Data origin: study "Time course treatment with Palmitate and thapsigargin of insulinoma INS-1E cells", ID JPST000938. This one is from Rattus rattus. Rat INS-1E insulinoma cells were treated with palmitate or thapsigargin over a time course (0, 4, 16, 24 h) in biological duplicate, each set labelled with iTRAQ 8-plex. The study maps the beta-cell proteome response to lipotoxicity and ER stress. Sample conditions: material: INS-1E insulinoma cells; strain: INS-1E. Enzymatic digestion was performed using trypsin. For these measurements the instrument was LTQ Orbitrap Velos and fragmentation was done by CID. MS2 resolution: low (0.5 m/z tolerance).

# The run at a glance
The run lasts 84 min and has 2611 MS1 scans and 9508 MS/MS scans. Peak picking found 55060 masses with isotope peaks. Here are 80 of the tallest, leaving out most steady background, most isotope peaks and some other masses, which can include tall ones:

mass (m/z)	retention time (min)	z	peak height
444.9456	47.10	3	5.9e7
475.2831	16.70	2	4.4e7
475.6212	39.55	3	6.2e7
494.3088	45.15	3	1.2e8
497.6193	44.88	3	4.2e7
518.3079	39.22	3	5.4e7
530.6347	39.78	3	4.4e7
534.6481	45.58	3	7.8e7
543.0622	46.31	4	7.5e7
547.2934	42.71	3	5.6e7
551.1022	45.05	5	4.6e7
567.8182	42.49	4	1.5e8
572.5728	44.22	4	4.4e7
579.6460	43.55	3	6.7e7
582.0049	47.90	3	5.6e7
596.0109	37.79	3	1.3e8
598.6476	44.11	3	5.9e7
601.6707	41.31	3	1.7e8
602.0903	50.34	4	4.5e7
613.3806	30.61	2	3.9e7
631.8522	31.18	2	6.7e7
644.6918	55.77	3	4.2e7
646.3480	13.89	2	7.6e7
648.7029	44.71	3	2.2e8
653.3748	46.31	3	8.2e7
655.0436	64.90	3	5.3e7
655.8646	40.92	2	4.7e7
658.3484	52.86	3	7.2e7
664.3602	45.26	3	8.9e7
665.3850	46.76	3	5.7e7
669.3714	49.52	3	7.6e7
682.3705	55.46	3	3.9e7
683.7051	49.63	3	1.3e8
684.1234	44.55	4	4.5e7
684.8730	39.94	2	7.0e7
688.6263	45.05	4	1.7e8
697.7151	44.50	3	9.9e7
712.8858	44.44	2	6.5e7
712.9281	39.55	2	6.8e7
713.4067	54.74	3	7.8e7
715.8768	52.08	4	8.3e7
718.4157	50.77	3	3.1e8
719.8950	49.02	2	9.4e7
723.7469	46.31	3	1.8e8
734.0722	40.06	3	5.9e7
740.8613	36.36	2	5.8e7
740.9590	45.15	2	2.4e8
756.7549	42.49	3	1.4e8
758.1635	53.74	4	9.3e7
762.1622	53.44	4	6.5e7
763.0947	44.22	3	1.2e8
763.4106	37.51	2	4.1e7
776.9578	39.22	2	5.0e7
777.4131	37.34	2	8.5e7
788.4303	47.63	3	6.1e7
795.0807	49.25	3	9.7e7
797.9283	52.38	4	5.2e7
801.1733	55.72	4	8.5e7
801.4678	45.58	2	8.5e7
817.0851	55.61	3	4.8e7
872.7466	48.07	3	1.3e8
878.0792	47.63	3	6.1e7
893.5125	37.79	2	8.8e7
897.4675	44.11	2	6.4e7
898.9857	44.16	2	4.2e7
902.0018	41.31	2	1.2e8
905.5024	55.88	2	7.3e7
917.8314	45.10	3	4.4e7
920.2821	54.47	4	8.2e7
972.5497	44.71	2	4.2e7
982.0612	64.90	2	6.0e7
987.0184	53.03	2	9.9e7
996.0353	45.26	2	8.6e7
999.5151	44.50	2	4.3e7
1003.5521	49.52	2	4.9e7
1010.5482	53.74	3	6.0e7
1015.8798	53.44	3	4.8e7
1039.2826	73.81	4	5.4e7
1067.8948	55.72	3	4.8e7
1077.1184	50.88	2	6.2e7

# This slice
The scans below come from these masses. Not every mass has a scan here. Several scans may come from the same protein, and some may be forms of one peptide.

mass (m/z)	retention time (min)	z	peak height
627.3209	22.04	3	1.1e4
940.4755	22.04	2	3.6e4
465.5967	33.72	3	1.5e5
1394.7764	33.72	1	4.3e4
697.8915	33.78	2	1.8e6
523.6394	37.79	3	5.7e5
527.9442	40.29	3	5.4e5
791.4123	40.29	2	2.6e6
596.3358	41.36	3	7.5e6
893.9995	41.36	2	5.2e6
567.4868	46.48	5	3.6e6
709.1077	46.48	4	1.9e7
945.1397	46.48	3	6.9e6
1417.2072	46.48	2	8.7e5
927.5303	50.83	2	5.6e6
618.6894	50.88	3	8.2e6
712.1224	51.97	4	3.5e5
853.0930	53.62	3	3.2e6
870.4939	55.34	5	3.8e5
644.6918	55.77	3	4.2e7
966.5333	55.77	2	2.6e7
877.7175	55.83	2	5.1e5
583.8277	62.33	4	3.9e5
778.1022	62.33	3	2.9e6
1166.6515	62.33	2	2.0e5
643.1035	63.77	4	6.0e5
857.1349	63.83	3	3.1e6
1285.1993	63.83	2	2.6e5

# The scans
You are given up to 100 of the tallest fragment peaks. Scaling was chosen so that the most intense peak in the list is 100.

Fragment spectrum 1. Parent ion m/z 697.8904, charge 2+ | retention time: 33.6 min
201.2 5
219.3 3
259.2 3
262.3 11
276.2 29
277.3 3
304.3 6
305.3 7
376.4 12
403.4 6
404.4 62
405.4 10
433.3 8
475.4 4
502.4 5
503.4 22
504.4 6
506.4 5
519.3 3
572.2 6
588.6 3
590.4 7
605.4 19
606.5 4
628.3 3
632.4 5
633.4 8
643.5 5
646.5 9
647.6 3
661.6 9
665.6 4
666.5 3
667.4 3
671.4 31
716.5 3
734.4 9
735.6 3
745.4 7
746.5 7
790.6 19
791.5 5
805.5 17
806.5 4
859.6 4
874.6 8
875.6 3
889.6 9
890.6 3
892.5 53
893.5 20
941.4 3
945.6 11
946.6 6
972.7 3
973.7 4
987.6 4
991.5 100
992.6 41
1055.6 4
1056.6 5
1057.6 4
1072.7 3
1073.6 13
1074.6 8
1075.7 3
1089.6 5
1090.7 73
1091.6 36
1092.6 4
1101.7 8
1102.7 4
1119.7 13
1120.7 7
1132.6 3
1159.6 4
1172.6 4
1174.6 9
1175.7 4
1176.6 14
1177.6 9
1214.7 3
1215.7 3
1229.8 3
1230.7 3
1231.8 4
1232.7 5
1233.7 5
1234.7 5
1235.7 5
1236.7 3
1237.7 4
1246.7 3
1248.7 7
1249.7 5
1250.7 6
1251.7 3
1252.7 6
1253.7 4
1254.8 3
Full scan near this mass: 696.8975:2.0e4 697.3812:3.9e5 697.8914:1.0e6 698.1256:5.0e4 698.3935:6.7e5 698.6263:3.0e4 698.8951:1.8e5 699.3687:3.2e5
Proposed peptides:
* [+304.2054]-VVSAEVTETR	almost certain
Peak annotations:
- 276.2: y2 +TR
- 506.4: y4 +TE
- 605.4: y5 +V
- 734.4: y6 +E
- 805.5: y7 +A
- 892.5: y8 +S
- 991.5: y9 +V
- 404.4: b1 +[+304.2054]-V
- 503.4: b2 +V
- 590.4: b3 +S
- 661.6: b4 +A
- 790.6: b5 +E
- 889.6: b6 +V
- 1119.7: b8 +TE
- 259.2: y2-17
- 716.5: y6-18
- 874.6: y8-18
- 643.5: b4-18
- 972.7: b7-18
- 1101.7: b8-18
- 376.4: a1
- 475.4: a2
- 633.4: a4
- 504.4: b2 13C
- 606.5: y5 13C
- 735.6: y6 13C
- 791.5: b5 13C
- 806.5: y7 13C
- 875.6: y8-18 13C
- 890.6: b6 13C
- 893.5: y8 13C
- 992.6: y9 13C
- 1102.7: b8-18 13C
- 1120.7: b8 13C

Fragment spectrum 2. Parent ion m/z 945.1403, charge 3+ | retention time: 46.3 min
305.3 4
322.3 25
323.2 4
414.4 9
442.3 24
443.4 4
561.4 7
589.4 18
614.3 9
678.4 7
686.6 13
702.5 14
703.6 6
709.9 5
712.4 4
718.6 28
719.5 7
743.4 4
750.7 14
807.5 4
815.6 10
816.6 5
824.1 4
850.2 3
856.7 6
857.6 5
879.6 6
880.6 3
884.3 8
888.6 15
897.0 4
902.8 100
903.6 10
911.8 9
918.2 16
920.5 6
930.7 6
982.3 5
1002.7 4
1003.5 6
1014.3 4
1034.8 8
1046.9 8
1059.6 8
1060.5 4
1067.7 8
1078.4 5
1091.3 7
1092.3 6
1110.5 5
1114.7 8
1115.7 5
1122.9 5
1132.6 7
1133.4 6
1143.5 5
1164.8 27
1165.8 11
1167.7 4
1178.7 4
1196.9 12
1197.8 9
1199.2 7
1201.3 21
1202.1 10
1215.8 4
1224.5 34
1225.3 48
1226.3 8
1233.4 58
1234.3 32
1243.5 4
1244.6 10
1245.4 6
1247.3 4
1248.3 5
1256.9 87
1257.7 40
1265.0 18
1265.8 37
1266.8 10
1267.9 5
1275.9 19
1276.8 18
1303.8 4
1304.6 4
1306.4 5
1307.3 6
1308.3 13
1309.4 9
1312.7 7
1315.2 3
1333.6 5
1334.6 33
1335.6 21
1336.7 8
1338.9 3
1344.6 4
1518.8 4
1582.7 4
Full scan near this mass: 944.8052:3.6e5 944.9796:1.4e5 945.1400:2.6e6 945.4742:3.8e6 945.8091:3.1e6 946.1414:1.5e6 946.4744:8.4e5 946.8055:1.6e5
Proposed peptides:
* [+304.2054]-HFILDEC[+57.0215]DK[+304.2054]M[+15.9949]LEQLDM[+15.9949]R	almost certain
Peak annotations:
- 322.3: y2 +M[+15.9949]R
- 678.4: y5 +QLD
- 807.5: y6 +E
- 920.5: y7 +L
- 1067.7: y8 +M[+15.9949]
- 750.7: y9^2+ +K[+304.2054]
- 1196.9: y16^2+
- 442.3: b1 +[+304.2054]-H
- 589.4: b2 +F
- 702.5: b3 +I
- 815.6: b4 +L
- 930.7: b5 +D
- 1059.6: b6 +E
- 1334.6: b8 +C[+57.0215]D
- 884.3: b9^2+ +K[+304.2054]
- 1014.3: b11^2+ +M[+15.9949]L
- 1199.2: b14^2+ +EQL
- 1256.9: b15^2+ +D
- 414.4: a1
- 561.4: a2
- 443.4: b1 13C
- 703.6: b3 13C
- 816.6: b4 13C
- 1060.5: b6 13C
- 1335.6: b8 13C

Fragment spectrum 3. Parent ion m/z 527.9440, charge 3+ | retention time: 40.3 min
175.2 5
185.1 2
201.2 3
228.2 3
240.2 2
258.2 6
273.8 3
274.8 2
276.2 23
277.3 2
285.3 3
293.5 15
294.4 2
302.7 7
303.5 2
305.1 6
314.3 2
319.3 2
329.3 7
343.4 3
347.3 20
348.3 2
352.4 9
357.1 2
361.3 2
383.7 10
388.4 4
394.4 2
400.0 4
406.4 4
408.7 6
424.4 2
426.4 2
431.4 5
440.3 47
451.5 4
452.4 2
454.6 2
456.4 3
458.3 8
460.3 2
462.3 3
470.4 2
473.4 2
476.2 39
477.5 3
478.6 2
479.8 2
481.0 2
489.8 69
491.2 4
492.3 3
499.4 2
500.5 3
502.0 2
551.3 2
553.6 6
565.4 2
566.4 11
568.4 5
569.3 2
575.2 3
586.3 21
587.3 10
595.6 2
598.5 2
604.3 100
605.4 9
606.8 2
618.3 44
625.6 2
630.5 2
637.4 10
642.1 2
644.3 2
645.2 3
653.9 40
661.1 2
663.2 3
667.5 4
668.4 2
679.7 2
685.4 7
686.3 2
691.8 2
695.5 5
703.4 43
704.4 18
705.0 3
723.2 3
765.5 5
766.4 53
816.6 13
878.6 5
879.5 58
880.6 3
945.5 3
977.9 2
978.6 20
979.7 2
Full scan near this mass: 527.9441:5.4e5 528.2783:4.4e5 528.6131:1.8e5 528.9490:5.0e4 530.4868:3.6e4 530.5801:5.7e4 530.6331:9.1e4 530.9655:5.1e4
Proposed peptides:
* [+304.2054]-TC[+57.0215]AELVQEATR	almost certain
Peak annotations:
- 175.2: y1 +R
- 276.2: y2 +T
- 347.3: y3 +A
- 476.2: y4 +E
- 604.3: y5 +Q
- 302.7: y5^2+
- 703.4: y6 +V
- 352.4: y6^2+
- 816.6: y7 +L
- 945.5: y8 +E
- 473.4: y8^2+
- 406.4: b1 +[+304.2054]-T
- 566.4: b2 +C[+57.0215]
- 637.4: b3 +A
- 766.4: b4 +E
- 383.7: b4^2+
- 879.5: b5 +L
- 440.3: b5^2+
- 978.6: b6 +V
- 489.8: b6^2+
- 618.3: b8^2+ +QE
- 653.9: b9^2+ +A
- 258.2: y2-18
- 458.3: y4-18
- 586.3: y5-18
- 587.3: y5-18 13C
- 605.4: y5 13C
- 880.6: b5 13C
- 979.7: b6 13C

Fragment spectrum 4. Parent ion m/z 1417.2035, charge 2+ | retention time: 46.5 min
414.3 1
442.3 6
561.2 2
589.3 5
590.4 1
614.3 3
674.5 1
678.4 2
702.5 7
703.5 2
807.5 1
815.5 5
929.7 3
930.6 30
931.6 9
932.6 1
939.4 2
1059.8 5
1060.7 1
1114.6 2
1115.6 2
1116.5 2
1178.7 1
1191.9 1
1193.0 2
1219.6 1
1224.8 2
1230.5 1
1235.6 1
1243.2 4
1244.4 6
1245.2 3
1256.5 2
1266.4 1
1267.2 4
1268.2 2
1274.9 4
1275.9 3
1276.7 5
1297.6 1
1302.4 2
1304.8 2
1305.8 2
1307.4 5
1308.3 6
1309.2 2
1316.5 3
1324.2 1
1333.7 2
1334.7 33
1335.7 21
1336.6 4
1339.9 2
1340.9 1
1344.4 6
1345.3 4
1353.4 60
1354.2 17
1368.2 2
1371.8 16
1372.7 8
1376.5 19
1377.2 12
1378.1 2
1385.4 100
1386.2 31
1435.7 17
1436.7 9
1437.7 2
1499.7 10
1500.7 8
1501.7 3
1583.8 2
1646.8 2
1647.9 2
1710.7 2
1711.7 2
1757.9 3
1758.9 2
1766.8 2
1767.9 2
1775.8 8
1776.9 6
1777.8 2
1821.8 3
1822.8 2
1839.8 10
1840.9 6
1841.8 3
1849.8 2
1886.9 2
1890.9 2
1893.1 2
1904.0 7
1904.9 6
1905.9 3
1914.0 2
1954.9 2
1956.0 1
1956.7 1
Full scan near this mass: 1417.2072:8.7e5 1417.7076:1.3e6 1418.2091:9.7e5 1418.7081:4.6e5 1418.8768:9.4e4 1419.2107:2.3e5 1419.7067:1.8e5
Same neutral mass as scan 2, in a different charge state and at about the same time. Recurring here: scan 2's b1, b2, b3, b4, b5, b6, b8 and y5.
Proposed peptides:
* [+304.2054]-HFILDEC[+57.0215]DK[+304.2054]M[+15.9949]LEQLDM[+15.9949]R	almost certain
Peak annotations:
- 678.4: y5
- 1499.7: y9
- 1904.0: y12 +EC[+57.0215]D
- 442.3: b1 +[+304.2054]-H
- 589.3: b2 +F
- 702.5: b3 +I
- 815.5: b4 +L
- 930.6: b5 +D
- 1059.8: b6 +E
- 1334.7: b8 +C[+57.0215]D
- 1766.8: b9 +K[+304.2054]
- 1914.0: b10 +M[+15.9949]
- 1757.9: y11-17
- 1316.5: b8-18
- 561.2: a2
- 590.4: b2 13C
- 703.5: b3 13C
- 931.6: b5 13C
- 1060.7: b6 13C
- 1335.7: b8 13C
- 1500.7: y9 13C
- 1758.9: y11-17 13C
- 1767.9: b9 13C
- 1904.9: y12 13C

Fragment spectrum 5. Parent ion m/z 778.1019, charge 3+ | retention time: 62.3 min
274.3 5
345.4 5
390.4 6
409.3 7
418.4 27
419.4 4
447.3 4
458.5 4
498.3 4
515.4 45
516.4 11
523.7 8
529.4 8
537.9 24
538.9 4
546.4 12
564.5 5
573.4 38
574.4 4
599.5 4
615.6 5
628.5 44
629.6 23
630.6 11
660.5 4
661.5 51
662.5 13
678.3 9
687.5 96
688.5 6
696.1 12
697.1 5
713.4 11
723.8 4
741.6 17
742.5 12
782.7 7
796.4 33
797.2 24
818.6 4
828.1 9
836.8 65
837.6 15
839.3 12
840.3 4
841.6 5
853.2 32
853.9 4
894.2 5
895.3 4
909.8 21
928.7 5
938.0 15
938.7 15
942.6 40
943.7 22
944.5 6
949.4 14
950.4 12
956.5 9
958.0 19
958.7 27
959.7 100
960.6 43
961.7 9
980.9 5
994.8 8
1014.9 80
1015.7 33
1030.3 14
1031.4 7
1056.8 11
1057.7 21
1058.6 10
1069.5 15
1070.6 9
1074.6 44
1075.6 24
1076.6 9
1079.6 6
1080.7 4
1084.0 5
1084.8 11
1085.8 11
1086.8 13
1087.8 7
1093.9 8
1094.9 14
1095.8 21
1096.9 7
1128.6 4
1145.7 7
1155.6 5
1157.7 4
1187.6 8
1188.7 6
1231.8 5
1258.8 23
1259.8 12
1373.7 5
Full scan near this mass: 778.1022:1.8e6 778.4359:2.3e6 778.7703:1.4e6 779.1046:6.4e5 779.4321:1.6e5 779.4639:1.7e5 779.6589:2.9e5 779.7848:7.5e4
Proposed peptides:
* [+304.2054]-IQDRQEAIDW[+31.9898]LLGLAVR	highly likely
Peak annotations:
- 274.3: y2 +VR
- 345.4: y3 +A
- 458.5: y4 +L
- 515.4: y5 +G
- 628.5: y6 +L
- 741.6: y7 +L
- 959.7: y8 +W[+31.9898]
- 1187.6: y10 +ID
- 836.8: y14^2+
- 894.2: y15^2+ +D
- 958.0: y16^2+ +Q
- 418.4: b1 +[+304.2054]-I
- 546.4: b2 +Q
- 661.5: b3 +D
- 409.3: b4^2+ +R
- 1145.7: b7 +QEA
- 573.4: b7^2+
- 1373.7: b9 +ID
- 687.5: b9^2+
- 796.4: b10^2+ +W[+31.9898]
- 853.2: b11^2+ +L
- 909.8: b12^2+ +L
- 938.0: b13^2+ +G
- 994.8: b14^2+ +L
- 1030.3: b15^2+ +A
- 1079.6: b16^2+ +V
- 498.3: y5-17
- 390.4: a1
- 537.9: y9^2+ or b6^2+
- 1074.6: y9 or b6
- 1258.8: y11 or b8
- 419.4: b1 13C
- 516.4: y5 13C
- 629.6: y6 13C
- 662.5: b3 13C
- 960.6: y8 13C
- 1188.7: y10 13C

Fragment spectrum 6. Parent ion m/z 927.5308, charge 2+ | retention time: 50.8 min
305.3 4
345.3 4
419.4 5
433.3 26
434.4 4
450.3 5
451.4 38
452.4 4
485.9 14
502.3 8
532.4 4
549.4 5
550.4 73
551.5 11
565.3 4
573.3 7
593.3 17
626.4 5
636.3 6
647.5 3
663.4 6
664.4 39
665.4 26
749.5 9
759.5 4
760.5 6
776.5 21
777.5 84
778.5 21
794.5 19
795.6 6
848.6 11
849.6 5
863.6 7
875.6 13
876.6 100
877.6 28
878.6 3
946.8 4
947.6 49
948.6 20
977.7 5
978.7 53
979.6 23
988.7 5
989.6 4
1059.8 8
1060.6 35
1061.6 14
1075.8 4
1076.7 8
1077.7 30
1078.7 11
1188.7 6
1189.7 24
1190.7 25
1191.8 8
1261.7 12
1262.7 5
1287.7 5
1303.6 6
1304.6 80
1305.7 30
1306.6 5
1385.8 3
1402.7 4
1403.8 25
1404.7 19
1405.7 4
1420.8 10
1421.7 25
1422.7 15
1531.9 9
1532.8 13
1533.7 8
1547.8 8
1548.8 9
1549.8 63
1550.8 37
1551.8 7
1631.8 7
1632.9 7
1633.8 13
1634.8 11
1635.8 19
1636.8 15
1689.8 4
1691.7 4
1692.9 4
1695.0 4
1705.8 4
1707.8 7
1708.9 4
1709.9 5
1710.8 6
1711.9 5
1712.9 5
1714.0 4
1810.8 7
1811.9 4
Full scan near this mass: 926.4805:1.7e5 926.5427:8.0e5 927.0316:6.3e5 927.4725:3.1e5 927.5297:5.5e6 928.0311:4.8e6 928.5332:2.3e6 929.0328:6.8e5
Proposed peptides:
* [+304.2054]-QC[+57.0215]ALVALEDVK[+304.2054]	almost certain
Peak annotations:
- 451.4: y1 +K[+304.2054]
- 550.4: y2 +V
- 665.4: y3 +D
- 794.5: y4 +E
- 978.7: y6 +AL
- 1077.7: y7 +V
- 1190.7: y8 +L
- 1261.7: y9 +A
- 1421.7: y10 +C[+57.0215]
- 433.3: b1 +[+304.2054]-Q
- 593.3: b2 +C[+57.0215]
- 664.4: b3 +A
- 777.5: b4 +L
- 876.6: b5 +V
- 947.6: b6 +A
- 1060.6: b7 +L
- 1189.7: b8 +E
- 1304.6: b9 +D
- 1403.8: b10 +V
- 532.4: y2-18
- 776.5: y4-18
- 1059.8: y7-18
- 759.5: b4-18
- 760.5: b4-17
- 1287.7: b9-17
- 1385.8: b10-18
- 565.3: a2
- 636.3: a3
- 749.5: a4
- 452.4: y1 13C
- 551.5: y2 13C
- 778.5: b4 13C
- 795.6: y4 13C
- 877.6: b5 13C
- 948.6: b6 13C
- 979.6: y6 13C
- 1061.6: b7 13C
- 1078.7: y7 13C
- 1191.8: y8 13C
- 1262.7: y9 13C
- 1305.7: b9 13C
- 1404.7: b10 13C
- 1422.7: y10 13C

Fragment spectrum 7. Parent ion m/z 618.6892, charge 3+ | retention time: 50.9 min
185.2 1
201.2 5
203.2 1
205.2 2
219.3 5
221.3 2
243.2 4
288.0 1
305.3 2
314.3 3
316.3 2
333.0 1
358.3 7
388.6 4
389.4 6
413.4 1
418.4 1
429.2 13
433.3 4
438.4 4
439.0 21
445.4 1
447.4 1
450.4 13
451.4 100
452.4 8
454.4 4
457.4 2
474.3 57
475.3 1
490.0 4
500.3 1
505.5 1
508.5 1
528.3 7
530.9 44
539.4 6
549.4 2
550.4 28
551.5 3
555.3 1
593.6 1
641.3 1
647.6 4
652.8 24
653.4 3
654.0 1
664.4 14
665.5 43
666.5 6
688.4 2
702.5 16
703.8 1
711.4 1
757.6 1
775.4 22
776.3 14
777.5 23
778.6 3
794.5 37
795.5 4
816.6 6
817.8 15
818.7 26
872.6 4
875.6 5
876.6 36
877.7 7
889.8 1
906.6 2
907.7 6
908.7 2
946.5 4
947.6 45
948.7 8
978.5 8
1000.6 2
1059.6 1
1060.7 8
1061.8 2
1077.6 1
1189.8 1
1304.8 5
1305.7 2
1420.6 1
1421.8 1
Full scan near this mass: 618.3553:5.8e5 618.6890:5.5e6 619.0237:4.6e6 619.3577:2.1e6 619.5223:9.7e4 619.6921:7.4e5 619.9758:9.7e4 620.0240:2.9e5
Same neutral mass as scan 6, at another charge and at about the same time. Recurring here: that scan's b7, b8, b9, y1, y2, y3, y4 and y6.
Proposed peptides:
* [+304.2054]-QC[+57.0215]ALVALEDVK[+304.2054]	almost certain
Peak annotations:
- 451.4: y1 +K[+304.2054]
- 550.4: y2 +V
- 665.5: y3 +D
- 794.5: y4 +E
- 907.7: y5 +L
- 454.4: y5^2+
- 978.5: y6 +A
- 490.0: y6^2+
- 539.4: y7^2+ +V
- 664.4: b3 +[+304.2054]-QC[+57.0215]A
- 777.5: b4 +L
- 876.6: b5 +V
- 439.0: b5^2+
- 947.6: b6 +A
- 474.3: b6^2+
- 1060.7: b7 +L
- 530.9: b7^2+
- 1189.8: b8 +E
- 1304.8: b9 +D
- 652.8: b9^2+
- 702.5: b10^2+ or y10-18^2+
- 452.4: y1 13C
- 551.5: y2 13C
- 666.5: y3 13C
- 778.6: b4 13C
- 795.5: y4 13C
- 877.7: b5 13C
- 908.7: y5 13C
- 948.7: b6 13C
- 1061.8: b7 13C
- 1305.7: b9 13C

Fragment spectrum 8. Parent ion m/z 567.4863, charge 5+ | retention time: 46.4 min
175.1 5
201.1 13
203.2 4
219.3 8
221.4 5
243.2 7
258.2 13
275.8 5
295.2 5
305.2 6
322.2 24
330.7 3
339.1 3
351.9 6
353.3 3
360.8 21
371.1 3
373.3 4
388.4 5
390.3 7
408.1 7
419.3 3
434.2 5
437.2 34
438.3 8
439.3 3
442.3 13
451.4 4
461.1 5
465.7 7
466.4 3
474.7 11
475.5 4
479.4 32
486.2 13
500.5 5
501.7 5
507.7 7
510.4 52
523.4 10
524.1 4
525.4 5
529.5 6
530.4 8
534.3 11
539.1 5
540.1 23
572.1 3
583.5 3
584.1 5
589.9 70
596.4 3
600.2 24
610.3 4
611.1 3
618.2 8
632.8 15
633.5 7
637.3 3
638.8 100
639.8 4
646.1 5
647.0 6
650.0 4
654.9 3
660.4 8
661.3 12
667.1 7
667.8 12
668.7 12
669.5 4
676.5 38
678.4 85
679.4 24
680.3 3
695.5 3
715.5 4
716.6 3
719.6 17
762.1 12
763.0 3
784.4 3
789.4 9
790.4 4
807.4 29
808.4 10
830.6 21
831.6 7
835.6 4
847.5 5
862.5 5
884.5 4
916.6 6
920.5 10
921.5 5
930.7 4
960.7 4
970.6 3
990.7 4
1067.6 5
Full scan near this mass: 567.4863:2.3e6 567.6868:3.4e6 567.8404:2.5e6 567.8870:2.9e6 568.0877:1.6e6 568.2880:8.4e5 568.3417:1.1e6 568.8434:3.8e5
The same neutral mass as scan 2, at another charge and at about the same time. Recurring here: scan 2's b1, y2, y5, y6, y7 and y8.
Proposed peptides:
* [+304.2054]-HFILDEC[+57.0215]DK[+304.2054]M[+15.9949]LEQLDM[+15.9949]R	almost certain
Peak annotations:
- 175.1: y1 +R
- 322.2: y2 +M[+15.9949]
- 437.2: y3 +D
- 678.4: y5 +QL
- 807.4: y6 +E
- 920.5: y7 +L
- 1067.6: y8 +M[+15.9949]
- 534.3: y8^2+
- 442.3: b1 +[+304.2054]-H
- 667.8: b8^2+
- 589.9: b9^3+ +K[+304.2054]
- 638.8: b10^3+ +M[+15.9949]
- 676.5: b11^3+ +L
- 719.6: b12^3+ +E
- 762.1: b13^3+ +Q
- 661.3: y5-17
- 789.4: y6-18
- 438.3: y3 13C
- 679.4: y5 13C
- 808.4: y6 13C
- 921.5: y7 13C

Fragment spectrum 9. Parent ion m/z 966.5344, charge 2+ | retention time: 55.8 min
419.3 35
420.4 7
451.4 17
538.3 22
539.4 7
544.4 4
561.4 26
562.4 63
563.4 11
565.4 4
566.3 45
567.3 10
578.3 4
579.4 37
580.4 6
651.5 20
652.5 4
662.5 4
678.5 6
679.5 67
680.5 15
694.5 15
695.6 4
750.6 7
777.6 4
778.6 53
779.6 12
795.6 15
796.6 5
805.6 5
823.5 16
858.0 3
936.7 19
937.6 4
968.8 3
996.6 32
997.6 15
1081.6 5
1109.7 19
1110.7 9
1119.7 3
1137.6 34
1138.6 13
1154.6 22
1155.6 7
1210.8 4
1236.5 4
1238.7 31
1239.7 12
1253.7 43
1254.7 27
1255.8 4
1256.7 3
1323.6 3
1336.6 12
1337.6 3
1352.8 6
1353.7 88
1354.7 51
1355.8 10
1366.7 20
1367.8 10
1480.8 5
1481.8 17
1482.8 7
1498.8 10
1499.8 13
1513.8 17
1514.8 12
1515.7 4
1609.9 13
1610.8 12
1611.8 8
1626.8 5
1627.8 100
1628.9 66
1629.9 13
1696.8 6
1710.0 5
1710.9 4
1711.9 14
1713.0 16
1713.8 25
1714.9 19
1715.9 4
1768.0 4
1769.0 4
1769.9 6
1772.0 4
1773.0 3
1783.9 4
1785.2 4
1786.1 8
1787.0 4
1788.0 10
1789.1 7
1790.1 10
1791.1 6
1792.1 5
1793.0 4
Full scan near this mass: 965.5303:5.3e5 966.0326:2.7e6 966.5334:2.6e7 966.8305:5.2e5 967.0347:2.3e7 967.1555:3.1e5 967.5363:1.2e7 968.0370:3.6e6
Proposed peptides:
* [+304.2054]-NFIVW[+31.9898]LEDQK[+304.2054]	highly likely
Peak annotations:
- 451.4: y1 +K[+304.2054]
- 579.4: y2 +Q
- 694.5: y3 +D
- 823.5: y4 +E
- 936.7: y5 +L
- 1154.6: y6 +W[+31.9898]
- 1253.7: y7 +V
- 1366.7: y8 +I
- 1513.8: y9 +F
- 419.3: b1 +[+304.2054]-N
- 566.3: b2 +F
- 679.5: b3 +I
- 778.6: b4 +V
- 996.6: b5 +W[+31.9898]
- 1109.7: b6 +L
- 1238.7: b7 +E
- 1353.7: b8 +D
- 1481.8: b9 +Q
- 561.4: y2-18
- 562.4: y2-17
- 1137.6: y6-17
- 662.5: b3-17
- 1336.6: b8-17
- 538.3: a2
- 651.5: a3
- 750.6: a4
- 1210.8: a7
- 420.4: b1 13C
- 563.4: y2-17 13C
- 567.3: b2 13C
- 580.4: y2 13C
- 680.5: b3 13C
- 695.6: y3 13C
- 779.6: b4 13C
- 937.6: y5 13C
- 997.6: b5 13C
- 1110.7: b6 13C
- 1138.6: y6-17 13C
- 1155.6: y6 13C
- 1239.7: b7 13C
- 1254.7: y7 13C
- 1337.6: b8-17 13C
- 1354.7: b8 13C
- 1367.8: y8 13C
- 1482.8: b9 13C
- 1514.8: y9 13C

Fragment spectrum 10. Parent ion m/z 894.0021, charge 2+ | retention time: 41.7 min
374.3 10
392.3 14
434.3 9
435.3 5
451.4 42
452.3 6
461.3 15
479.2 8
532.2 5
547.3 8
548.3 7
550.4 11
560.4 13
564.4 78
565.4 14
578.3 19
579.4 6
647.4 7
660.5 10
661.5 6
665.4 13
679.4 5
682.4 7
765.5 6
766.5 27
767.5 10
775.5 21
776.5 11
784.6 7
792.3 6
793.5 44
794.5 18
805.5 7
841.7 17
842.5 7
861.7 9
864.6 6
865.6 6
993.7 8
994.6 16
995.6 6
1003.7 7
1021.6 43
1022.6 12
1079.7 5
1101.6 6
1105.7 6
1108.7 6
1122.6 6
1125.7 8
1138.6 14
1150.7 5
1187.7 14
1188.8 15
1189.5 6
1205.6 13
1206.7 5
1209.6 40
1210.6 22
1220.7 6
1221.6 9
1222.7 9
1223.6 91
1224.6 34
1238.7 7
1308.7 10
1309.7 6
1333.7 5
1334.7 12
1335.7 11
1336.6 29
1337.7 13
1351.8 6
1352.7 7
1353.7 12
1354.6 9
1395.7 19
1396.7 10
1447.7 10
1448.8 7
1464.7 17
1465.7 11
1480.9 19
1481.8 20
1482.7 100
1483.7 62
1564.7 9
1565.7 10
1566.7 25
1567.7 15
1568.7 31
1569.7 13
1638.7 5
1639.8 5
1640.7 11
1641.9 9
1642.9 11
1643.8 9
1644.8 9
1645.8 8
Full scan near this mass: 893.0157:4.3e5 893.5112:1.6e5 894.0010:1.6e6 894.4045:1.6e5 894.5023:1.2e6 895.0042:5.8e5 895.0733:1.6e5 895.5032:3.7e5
Proposed peptides:
* [+304.2054]-SSVSQVESDLK[+304.2054]	almost certain
Peak annotations:
- 451.4: y1 +K[+304.2054]
- 564.4: y2 +L
- 679.4: y3 +D
- 766.5: y4 +S
- 994.6: y6 +VE
- 1122.6: y7 +Q
- 1209.6: y8 +S
- 1308.7: y9 +V
- 1395.7: y10 +S
- 392.3: b1 +[+304.2054]-S
- 479.2: b2 +S
- 578.3: b3 +V
- 665.4: b4 +S
- 793.5: b5 +Q
- 1021.6: b7 +VE
- 1108.7: b8 +S
- 1223.6: b9 +D
- 1336.6: b10 +L
- 434.3: y1-17
- 547.3: y2-17
- 461.3: b2-18
- 560.4: b3-18
- 647.4: b4-18
- 775.5: b5-18
- 1003.7: b7-18
- 1205.6: b9-18
- 550.4: a3
- 765.5: a5
- 864.6: a6
- 452.3: y1 13C
- 565.4: y2 13C
- 579.4: b3 13C
- 767.5: y4 13C
- 776.5: b5-18 13C
- 794.5: b5 13C
- 995.6: y6 13C
- 1022.6: b7 13C
- 1210.6: y8 13C
- 1224.6: b9 13C
- 1309.7: y9 13C
- 1337.7: b10 13C
- 1396.7: y10 13C

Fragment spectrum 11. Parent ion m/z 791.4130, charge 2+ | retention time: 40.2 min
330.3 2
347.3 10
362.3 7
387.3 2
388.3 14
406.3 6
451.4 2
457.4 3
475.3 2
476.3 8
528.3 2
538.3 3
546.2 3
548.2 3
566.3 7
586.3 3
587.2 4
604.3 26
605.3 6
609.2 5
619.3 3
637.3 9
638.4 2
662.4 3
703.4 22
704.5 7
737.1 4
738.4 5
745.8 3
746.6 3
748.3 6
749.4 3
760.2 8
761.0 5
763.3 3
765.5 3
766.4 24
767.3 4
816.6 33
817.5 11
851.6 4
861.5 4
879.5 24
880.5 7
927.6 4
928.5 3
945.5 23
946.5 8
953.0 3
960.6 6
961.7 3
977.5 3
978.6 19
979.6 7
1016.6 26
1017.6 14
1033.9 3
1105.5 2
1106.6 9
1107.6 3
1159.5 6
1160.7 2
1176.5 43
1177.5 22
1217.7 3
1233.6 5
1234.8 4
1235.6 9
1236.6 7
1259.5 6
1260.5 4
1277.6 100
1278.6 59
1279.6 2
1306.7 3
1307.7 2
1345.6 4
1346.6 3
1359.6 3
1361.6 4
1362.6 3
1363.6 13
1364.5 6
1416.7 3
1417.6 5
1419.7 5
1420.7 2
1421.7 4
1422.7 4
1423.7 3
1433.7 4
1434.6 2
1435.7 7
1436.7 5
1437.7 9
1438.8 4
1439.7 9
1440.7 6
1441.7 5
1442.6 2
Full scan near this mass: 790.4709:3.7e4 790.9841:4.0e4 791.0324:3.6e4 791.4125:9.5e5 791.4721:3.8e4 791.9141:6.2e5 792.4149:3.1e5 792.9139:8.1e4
Same neutral mass as scan 3, at another charge and at about the same time. Recurring here: scan 3's b5, b6, y3, y4, y5, y6, y7 and y8.
Proposed peptides:
* [+304.2054]-TC[+57.0215]AELVQEATR	almost certain
Peak annotations:
- 347.3: y3 +ATR
- 476.3: y4 +E
- 604.3: y5 +Q
- 703.4: y6 +V
- 816.6: y7 +L
- 945.5: y8 +E
- 1016.6: y9 +A
- 1176.5: y10 +C[+57.0215]
- 406.3: b1 +[+304.2054]-T
- 566.3: b2 +C[+57.0215]
- 637.3: b3 +A
- 766.4: b4 +E
- 879.5: b5 +L
- 978.6: b6 +V
- 1106.6: b7 +Q
- 1235.6: b8 +E
- 1306.7: b9 +A
- 330.3: y3-17
- 586.3: y5-18
- 927.6: y8-18
- 1159.5: y10-17
- 619.3: b3-18
- 861.5: b5-18
- 960.6: b6-18
- 1217.7: b8-18
- 538.3: a2
- 738.4: a4
- 605.3: y5 13C
- 638.4: b3 13C
- 704.5: y6 13C
- 767.3: b4 13C
- 817.5: y7 13C
- 880.5: b5 13C
- 946.5: y8 13C
- 961.7: b6-18 13C
- 979.6: b6 13C
- 1017.6: y9 13C
- 1107.6: b7 13C
- 1160.7: y10-17 13C
- 1177.5: y10 13C
- 1236.6: b8 13C
- 1307.7: b9 13C

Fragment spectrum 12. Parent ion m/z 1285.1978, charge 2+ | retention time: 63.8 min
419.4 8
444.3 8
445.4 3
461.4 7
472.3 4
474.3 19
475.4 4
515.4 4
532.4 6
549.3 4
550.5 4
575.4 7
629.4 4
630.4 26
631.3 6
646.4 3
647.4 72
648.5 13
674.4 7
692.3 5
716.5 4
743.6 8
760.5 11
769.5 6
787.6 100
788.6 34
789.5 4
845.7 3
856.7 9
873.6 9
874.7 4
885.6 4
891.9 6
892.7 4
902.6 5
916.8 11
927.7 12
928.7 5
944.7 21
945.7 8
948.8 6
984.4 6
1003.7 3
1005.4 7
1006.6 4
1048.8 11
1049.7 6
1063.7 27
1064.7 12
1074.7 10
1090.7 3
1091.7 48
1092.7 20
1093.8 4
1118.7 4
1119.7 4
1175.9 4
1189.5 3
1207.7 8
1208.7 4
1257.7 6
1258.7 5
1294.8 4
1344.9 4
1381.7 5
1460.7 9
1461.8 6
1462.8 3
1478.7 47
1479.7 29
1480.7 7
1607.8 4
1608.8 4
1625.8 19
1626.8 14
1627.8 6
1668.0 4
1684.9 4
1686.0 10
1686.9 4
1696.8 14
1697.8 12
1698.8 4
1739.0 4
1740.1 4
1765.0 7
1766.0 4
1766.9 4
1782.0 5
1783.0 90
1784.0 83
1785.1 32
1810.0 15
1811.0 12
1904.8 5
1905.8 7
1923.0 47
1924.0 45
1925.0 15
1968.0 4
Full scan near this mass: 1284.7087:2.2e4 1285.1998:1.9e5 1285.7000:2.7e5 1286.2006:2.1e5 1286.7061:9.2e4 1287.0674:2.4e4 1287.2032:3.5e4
Proposed peptides:
* [+304.2054]-RADILAFPSSGFTDLAEIVSR	almost certain
Peak annotations:
- 474.3: y4
- 674.4: y6 +AE
- 787.6: y7 +L
- 902.6: y8 +D
- 1003.7: y9 +T
- 1207.7: y11 +GF
- 1294.8: y12 +S
- 1381.7: y13 +S
- 1478.7: y14 +P
- 1625.8: y15 +F
- 1696.8: y16 +A
- 1810.0: y17 +L
- 1923.0: y18 +I
- 461.4: b1 +[+304.2054]-R
- 532.4: b2 +A
- 647.4: b3 +D
- 760.5: b4 +I
- 873.6: b5 +L
- 944.7: b6 +A
- 1091.7: b7 +F
- 1668.0: b13
- 1783.0: b14 +D
- 1048.8: b17^2+ +LAE
- 769.5: y7-18
- 885.6: y8-17
- 1460.7: y14-18
- 1607.8: y15-18
- 515.4: b2-17
- 629.4: b3-18
- 630.4: b3-17
- 743.6: b4-17
- 856.7: b5-17
- 927.7: b6-17
- 1074.7: b7-17
- 1257.7: b9-18
- 1344.9: b10-18
- 1765.0: b14-18
- 845.7: a5
- 916.8: a6
- 1063.7: a7
- 475.4: y4 13C
- 631.3: b3-17 13C
- 648.5: b3 13C
- 788.6: y7 13C
- 874.7: b5 13C
- 928.7: b6-17 13C
- 945.7: b6 13C
- 1092.7: b7 13C
- 1208.7: y11 13C
- 1479.7: y14 13C
- 1626.8: y15 13C
- 1697.8: y16 13C
- 1784.0: b14 13C
- 1811.0: y17 13C
- 1924.0: y18 13C

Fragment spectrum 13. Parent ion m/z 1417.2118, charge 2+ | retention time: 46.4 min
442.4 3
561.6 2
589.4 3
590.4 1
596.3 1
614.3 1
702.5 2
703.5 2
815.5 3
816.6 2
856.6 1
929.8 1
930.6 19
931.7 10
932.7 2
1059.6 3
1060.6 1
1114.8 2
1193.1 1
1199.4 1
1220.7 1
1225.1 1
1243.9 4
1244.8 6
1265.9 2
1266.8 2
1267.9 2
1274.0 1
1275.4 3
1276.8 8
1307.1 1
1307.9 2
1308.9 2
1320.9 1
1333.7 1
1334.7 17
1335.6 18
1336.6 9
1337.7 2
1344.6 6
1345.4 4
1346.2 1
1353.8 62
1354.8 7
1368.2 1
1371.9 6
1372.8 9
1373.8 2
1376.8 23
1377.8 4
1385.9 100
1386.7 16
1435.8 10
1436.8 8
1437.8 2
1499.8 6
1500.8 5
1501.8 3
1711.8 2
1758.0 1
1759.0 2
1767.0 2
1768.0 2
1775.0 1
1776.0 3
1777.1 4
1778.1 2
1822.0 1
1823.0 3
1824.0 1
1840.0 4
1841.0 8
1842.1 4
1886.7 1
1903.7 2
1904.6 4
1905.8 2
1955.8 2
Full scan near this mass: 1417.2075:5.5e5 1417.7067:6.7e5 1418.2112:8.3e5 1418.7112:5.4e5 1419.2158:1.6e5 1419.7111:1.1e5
Same neutral mass as scan 2, at another charge and at about the same time. The peaks in common include scan 2's b1, b2, b3, b4, b5, b6 and b8.
Proposed peptides:
* [+304.2054]-HFILDEC[+57.0215]DK[+304.2054]M[+15.9949]LEQLDM[+15.9949]R	highly likely
Peak annotations:
- 1499.8: y9
- 442.4: b1 +[+304.2054]-H
- 589.4: b2 +F
- 702.5: b3 +I
- 815.5: b4 +L
- 930.6: b5 +D
- 1059.6: b6 +E
- 1334.7: b8 +C[+57.0215]D
- 1767.0: b9 +K[+304.2054]
- 590.4: b2 13C
- 931.7: b5 13C
- 1060.6: b6 13C
- 1500.8: y9 13C
- 1768.0: b9 13C

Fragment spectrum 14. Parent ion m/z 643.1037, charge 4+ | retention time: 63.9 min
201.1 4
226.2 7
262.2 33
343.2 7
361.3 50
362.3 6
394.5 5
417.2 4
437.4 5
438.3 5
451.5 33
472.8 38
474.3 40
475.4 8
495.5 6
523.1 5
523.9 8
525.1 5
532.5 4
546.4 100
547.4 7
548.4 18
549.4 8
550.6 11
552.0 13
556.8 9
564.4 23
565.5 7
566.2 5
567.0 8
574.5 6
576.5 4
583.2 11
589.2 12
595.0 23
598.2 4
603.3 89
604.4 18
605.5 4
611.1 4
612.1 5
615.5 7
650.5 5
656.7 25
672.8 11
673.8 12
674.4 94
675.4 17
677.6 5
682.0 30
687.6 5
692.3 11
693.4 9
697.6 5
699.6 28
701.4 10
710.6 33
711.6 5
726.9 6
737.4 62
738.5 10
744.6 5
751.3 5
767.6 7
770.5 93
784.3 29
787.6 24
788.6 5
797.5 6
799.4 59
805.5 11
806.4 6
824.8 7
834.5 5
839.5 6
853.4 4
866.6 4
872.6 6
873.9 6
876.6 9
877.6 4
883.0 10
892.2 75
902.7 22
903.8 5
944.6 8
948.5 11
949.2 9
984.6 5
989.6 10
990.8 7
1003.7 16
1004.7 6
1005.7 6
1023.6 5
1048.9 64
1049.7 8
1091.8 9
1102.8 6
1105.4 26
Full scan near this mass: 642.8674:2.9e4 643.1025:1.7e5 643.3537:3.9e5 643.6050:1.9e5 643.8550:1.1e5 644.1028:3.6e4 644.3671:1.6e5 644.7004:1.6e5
The same neutral mass as scan 12, at another charge and at about the same time. Recurring here: that scan's b2, b6, b7, b17^2+, y4, y6, y7 and y9.
Proposed peptides:
* [+304.2054]-RADILAFPSSGFTDLAEIVSR	almost certain
Peak annotations:
- 262.2: y2 +SR
- 361.3: y3 +V
- 474.3: y4 +I
- 603.3: y5 +E
- 674.4: y6 +A
- 787.6: y7 +L
- 1003.7: y9 +TD
- 532.5: b2 +[+304.2054]-RA
- 944.6: b6
- 472.8: b6^2+
- 1091.8: b7 +F
- 546.4: b7^2+
- 595.0: b8^2+ +P
- 682.0: b10^2+ +SS
- 710.6: b11^2+ +G
- 784.3: b12^2+ +F
- 834.5: b13^2+ +T
- 892.2: b14^2+ +D
- 948.5: b15^2+ +L
- 1048.9: b17^2+ +AE
- 1105.4: b18^2+ +I
- 343.2: y3-18
- 770.5: y7-17
- 883.0: b14-18^2+
- 362.3: y3 13C
- 475.4: y4 13C
- 675.4: y6 13C
- 788.6: y7 13C
- 1004.7: y9 13C

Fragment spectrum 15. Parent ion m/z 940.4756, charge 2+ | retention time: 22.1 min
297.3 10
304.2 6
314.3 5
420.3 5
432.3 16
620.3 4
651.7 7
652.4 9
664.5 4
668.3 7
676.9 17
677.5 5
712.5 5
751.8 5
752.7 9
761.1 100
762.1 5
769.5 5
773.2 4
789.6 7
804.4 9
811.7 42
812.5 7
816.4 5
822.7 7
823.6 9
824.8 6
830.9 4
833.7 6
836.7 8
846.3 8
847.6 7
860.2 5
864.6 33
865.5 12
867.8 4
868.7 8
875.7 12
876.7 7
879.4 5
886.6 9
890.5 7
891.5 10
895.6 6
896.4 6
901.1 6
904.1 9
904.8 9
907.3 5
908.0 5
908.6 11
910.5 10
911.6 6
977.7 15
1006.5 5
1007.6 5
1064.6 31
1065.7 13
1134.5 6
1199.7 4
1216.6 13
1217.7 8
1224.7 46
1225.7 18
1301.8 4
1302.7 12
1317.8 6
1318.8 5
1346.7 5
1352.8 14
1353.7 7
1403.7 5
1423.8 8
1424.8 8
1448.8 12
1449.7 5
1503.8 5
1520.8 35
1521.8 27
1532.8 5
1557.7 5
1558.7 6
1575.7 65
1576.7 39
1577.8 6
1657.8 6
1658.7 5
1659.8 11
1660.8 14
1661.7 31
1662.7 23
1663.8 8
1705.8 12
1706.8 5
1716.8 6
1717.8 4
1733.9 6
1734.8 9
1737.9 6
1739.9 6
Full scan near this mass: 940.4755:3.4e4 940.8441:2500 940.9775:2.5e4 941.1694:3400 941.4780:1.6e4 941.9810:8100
Proposed peptides:
* [+42.0106]-SETPAQC[+57.0215]SIK[+304.2054]QER	almost certain
Peak annotations:
- 304.2: y2 +ER
- 432.3: y3 +Q
- 864.6: y4 +K[+304.2054]
- 977.7: y5 +I
- 1064.6: y6 +S
- 1224.7: y7 +C[+57.0215]
- 1352.8: y8 +Q
- 676.9: y8^2+
- 1423.8: y9 +A
- 712.5: y9^2+
- 1520.8: y10 +P
- 761.1: y10^2+
- 811.7: y11^2+ +T
- 816.4: b7
- 1448.8: b10 +SIK[+304.2054]
- 1705.8: b12 +QE
- 847.6: y4-17
- 1503.8: y10-17
- 1733.9: y12-17
- 865.5: y4 13C
- 1065.7: y6 13C
- 1225.7: y7 13C
- 1353.7: y8 13C
- 1424.8: y9 13C
- 1449.7: b10 13C
- 1521.8: y10 13C
- 1706.8: b12 13C

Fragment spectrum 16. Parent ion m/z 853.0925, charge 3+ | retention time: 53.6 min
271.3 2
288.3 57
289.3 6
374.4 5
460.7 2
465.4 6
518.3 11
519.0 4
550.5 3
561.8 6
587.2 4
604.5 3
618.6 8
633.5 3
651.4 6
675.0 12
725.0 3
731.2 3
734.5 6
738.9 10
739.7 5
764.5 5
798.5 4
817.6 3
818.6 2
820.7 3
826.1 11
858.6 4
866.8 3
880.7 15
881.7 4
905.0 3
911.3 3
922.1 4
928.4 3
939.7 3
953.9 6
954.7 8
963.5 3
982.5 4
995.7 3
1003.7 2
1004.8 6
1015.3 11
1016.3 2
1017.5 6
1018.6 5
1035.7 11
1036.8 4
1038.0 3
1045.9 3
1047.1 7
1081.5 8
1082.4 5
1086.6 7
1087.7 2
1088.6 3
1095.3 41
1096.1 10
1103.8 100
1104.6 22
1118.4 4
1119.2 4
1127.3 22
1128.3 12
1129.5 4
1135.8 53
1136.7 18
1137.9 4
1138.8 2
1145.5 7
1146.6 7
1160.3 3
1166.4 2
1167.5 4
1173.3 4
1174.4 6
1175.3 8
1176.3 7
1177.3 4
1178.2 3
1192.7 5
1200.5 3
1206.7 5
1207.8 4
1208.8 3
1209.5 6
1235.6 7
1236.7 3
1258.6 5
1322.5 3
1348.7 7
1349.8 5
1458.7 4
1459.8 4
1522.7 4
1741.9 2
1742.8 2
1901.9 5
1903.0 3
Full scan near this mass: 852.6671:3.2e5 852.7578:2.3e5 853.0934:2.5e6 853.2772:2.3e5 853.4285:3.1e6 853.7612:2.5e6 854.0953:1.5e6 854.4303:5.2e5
Proposed peptides:
* [+304.2054]-C[+57.0215]SVIRDSLLQD[-18.0106]GEFTM[+15.9949]DLR	about even
* [+304.2054]-C[+57.0215]SVIRDSLLQDGE[-18.0106]FTM[+15.9949]DLR	less likely
Too few site-determining ions to place the modification firmly.
Peak annotations for the leading candidate:
- 288.3: y2 +LR
- 550.5: y4 +M[+15.9949]D
- 798.5: y6 +FT
- 1081.5: y9 +D[-18.0106]GE
- 1209.5: y10 +Q
- 1322.5: y11 +L
- 1522.7: y13 +SL
- 1003.7: y17^2+
- 1047.1: y18^2+ +S
- 465.4: b1 +[+304.2054]-C[+57.0215]
- 764.5: b4 +SVI
- 1035.7: b6 +RD
- 518.3: b6^2+
- 1235.6: b8 +SL
- 618.6: b8^2+
- 1348.7: b9 +L
- 675.0: b9^2+
- 738.9: b10^2+ +Q
- 880.7: b13^2+ +D[-18.0106]GE
- 1135.8: b17^2+
- 1036.8: b6 13C
- 1082.4: y9 13C
- 1236.7: b8 13C
- 1349.8: b9 13C

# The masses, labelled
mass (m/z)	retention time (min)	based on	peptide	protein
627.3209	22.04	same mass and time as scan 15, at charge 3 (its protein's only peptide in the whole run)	[+42.0106]-SETPAQC[+57.0215]SIK[+304.2054]QER	Etv6 (rests on one peptide)
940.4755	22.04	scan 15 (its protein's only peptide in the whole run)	[+42.0106]-SETPAQC[+57.0215]SIK[+304.2054]QER	Etv6 (rests on one peptide)
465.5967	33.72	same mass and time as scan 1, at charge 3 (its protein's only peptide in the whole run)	[+304.2054]-VVSAEVTETR	Sde2 (rests on one peptide)
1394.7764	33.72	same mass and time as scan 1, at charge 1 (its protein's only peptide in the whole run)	[+304.2054]-VVSAEVTETR	Sde2 (rests on one peptide)
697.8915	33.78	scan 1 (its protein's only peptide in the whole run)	[+304.2054]-VVSAEVTETR	Sde2 (rests on one peptide)
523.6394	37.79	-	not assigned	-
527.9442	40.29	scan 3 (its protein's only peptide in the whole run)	[+304.2054]-TC[+57.0215]AELVQEATR	Nit1 (rests on one peptide)
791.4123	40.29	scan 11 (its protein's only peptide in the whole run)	[+304.2054]-TC[+57.0215]AELVQEATR	Nit1 (rests on one peptide)
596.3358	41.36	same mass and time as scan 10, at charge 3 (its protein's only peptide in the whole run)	[+304.2054]-SSVSQVESDLK[+304.2054]	Ckap4 (rests on one peptide)
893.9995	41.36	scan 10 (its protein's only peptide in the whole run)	[+304.2054]-SSVSQVESDLK[+304.2054]	Ckap4 (rests on one peptide)
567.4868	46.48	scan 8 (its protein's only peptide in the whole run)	[+304.2054]-HFILDEC[+57.0215]DK[+304.2054]M[+15.9949]LEQLDM[+15.9949]R	Ddx39b (rests on one peptide)
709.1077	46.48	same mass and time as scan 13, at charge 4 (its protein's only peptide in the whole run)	[+304.2054]-HFILDEC[+57.0215]DK[+304.2054]M[+15.9949]LEQLDM[+15.9949]R	Ddx39b (rests on one peptide)
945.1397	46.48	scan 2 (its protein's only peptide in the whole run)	[+304.2054]-HFILDEC[+57.0215]DK[+304.2054]M[+15.9949]LEQLDM[+15.9949]R	Ddx39b (rests on one peptide)
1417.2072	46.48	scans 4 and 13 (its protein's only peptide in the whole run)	[+304.2054]-HFILDEC[+57.0215]DK[+304.2054]M[+15.9949]LEQLDM[+15.9949]R	Ddx39b (rests on one peptide)
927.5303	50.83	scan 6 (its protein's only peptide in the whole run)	[+304.2054]-QC[+57.0215]ALVALEDVK[+304.2054]	Pfkfb2 (rests on one peptide)
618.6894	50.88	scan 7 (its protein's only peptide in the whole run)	[+304.2054]-QC[+57.0215]ALVALEDVK[+304.2054]	Pfkfb2 (rests on one peptide)
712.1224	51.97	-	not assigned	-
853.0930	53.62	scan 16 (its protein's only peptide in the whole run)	[+304.2054]-C[+57.0215]SVIRDSLLQD[-18.0106]GEFTM[+15.9949]DLR (site uncertain)	Pfn1 (rests on one peptide)
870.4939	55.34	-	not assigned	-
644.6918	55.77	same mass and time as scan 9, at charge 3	[+304.2054]-NFIVW[+31.9898]LEDQK[+304.2054]	Rtraf
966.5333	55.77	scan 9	[+304.2054]-NFIVW[+31.9898]LEDQK[+304.2054]	Rtraf
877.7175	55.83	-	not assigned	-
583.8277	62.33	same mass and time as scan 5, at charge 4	[+304.2054]-IQDRQEAIDW[+31.9898]LLGLAVR	Rtraf
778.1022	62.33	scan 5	[+304.2054]-IQDRQEAIDW[+31.9898]LLGLAVR	Rtraf
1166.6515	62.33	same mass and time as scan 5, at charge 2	[+304.2054]-IQDRQEAIDW[+31.9898]LLGLAVR	Rtraf
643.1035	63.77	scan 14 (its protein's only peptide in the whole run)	[+304.2054]-RADILAFPSSGFTDLAEIVSR	Pnpla6 (rests on one peptide)
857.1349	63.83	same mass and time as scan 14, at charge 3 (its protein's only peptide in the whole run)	[+304.2054]-RADILAFPSSGFTDLAEIVSR	Pnpla6 (rests on one peptide)
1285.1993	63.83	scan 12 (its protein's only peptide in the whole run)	[+304.2054]-RADILAFPSSGFTDLAEIVSR	Pnpla6 (rests on one peptide)

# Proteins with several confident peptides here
- Scans 5 and 9: 2 peptides of RNA transcription, translation and transport factor protein (Rtraf, Q6QI16, Rattus norvegicus). These scans cover residues 61-70 and 107-123 of its 296 residues.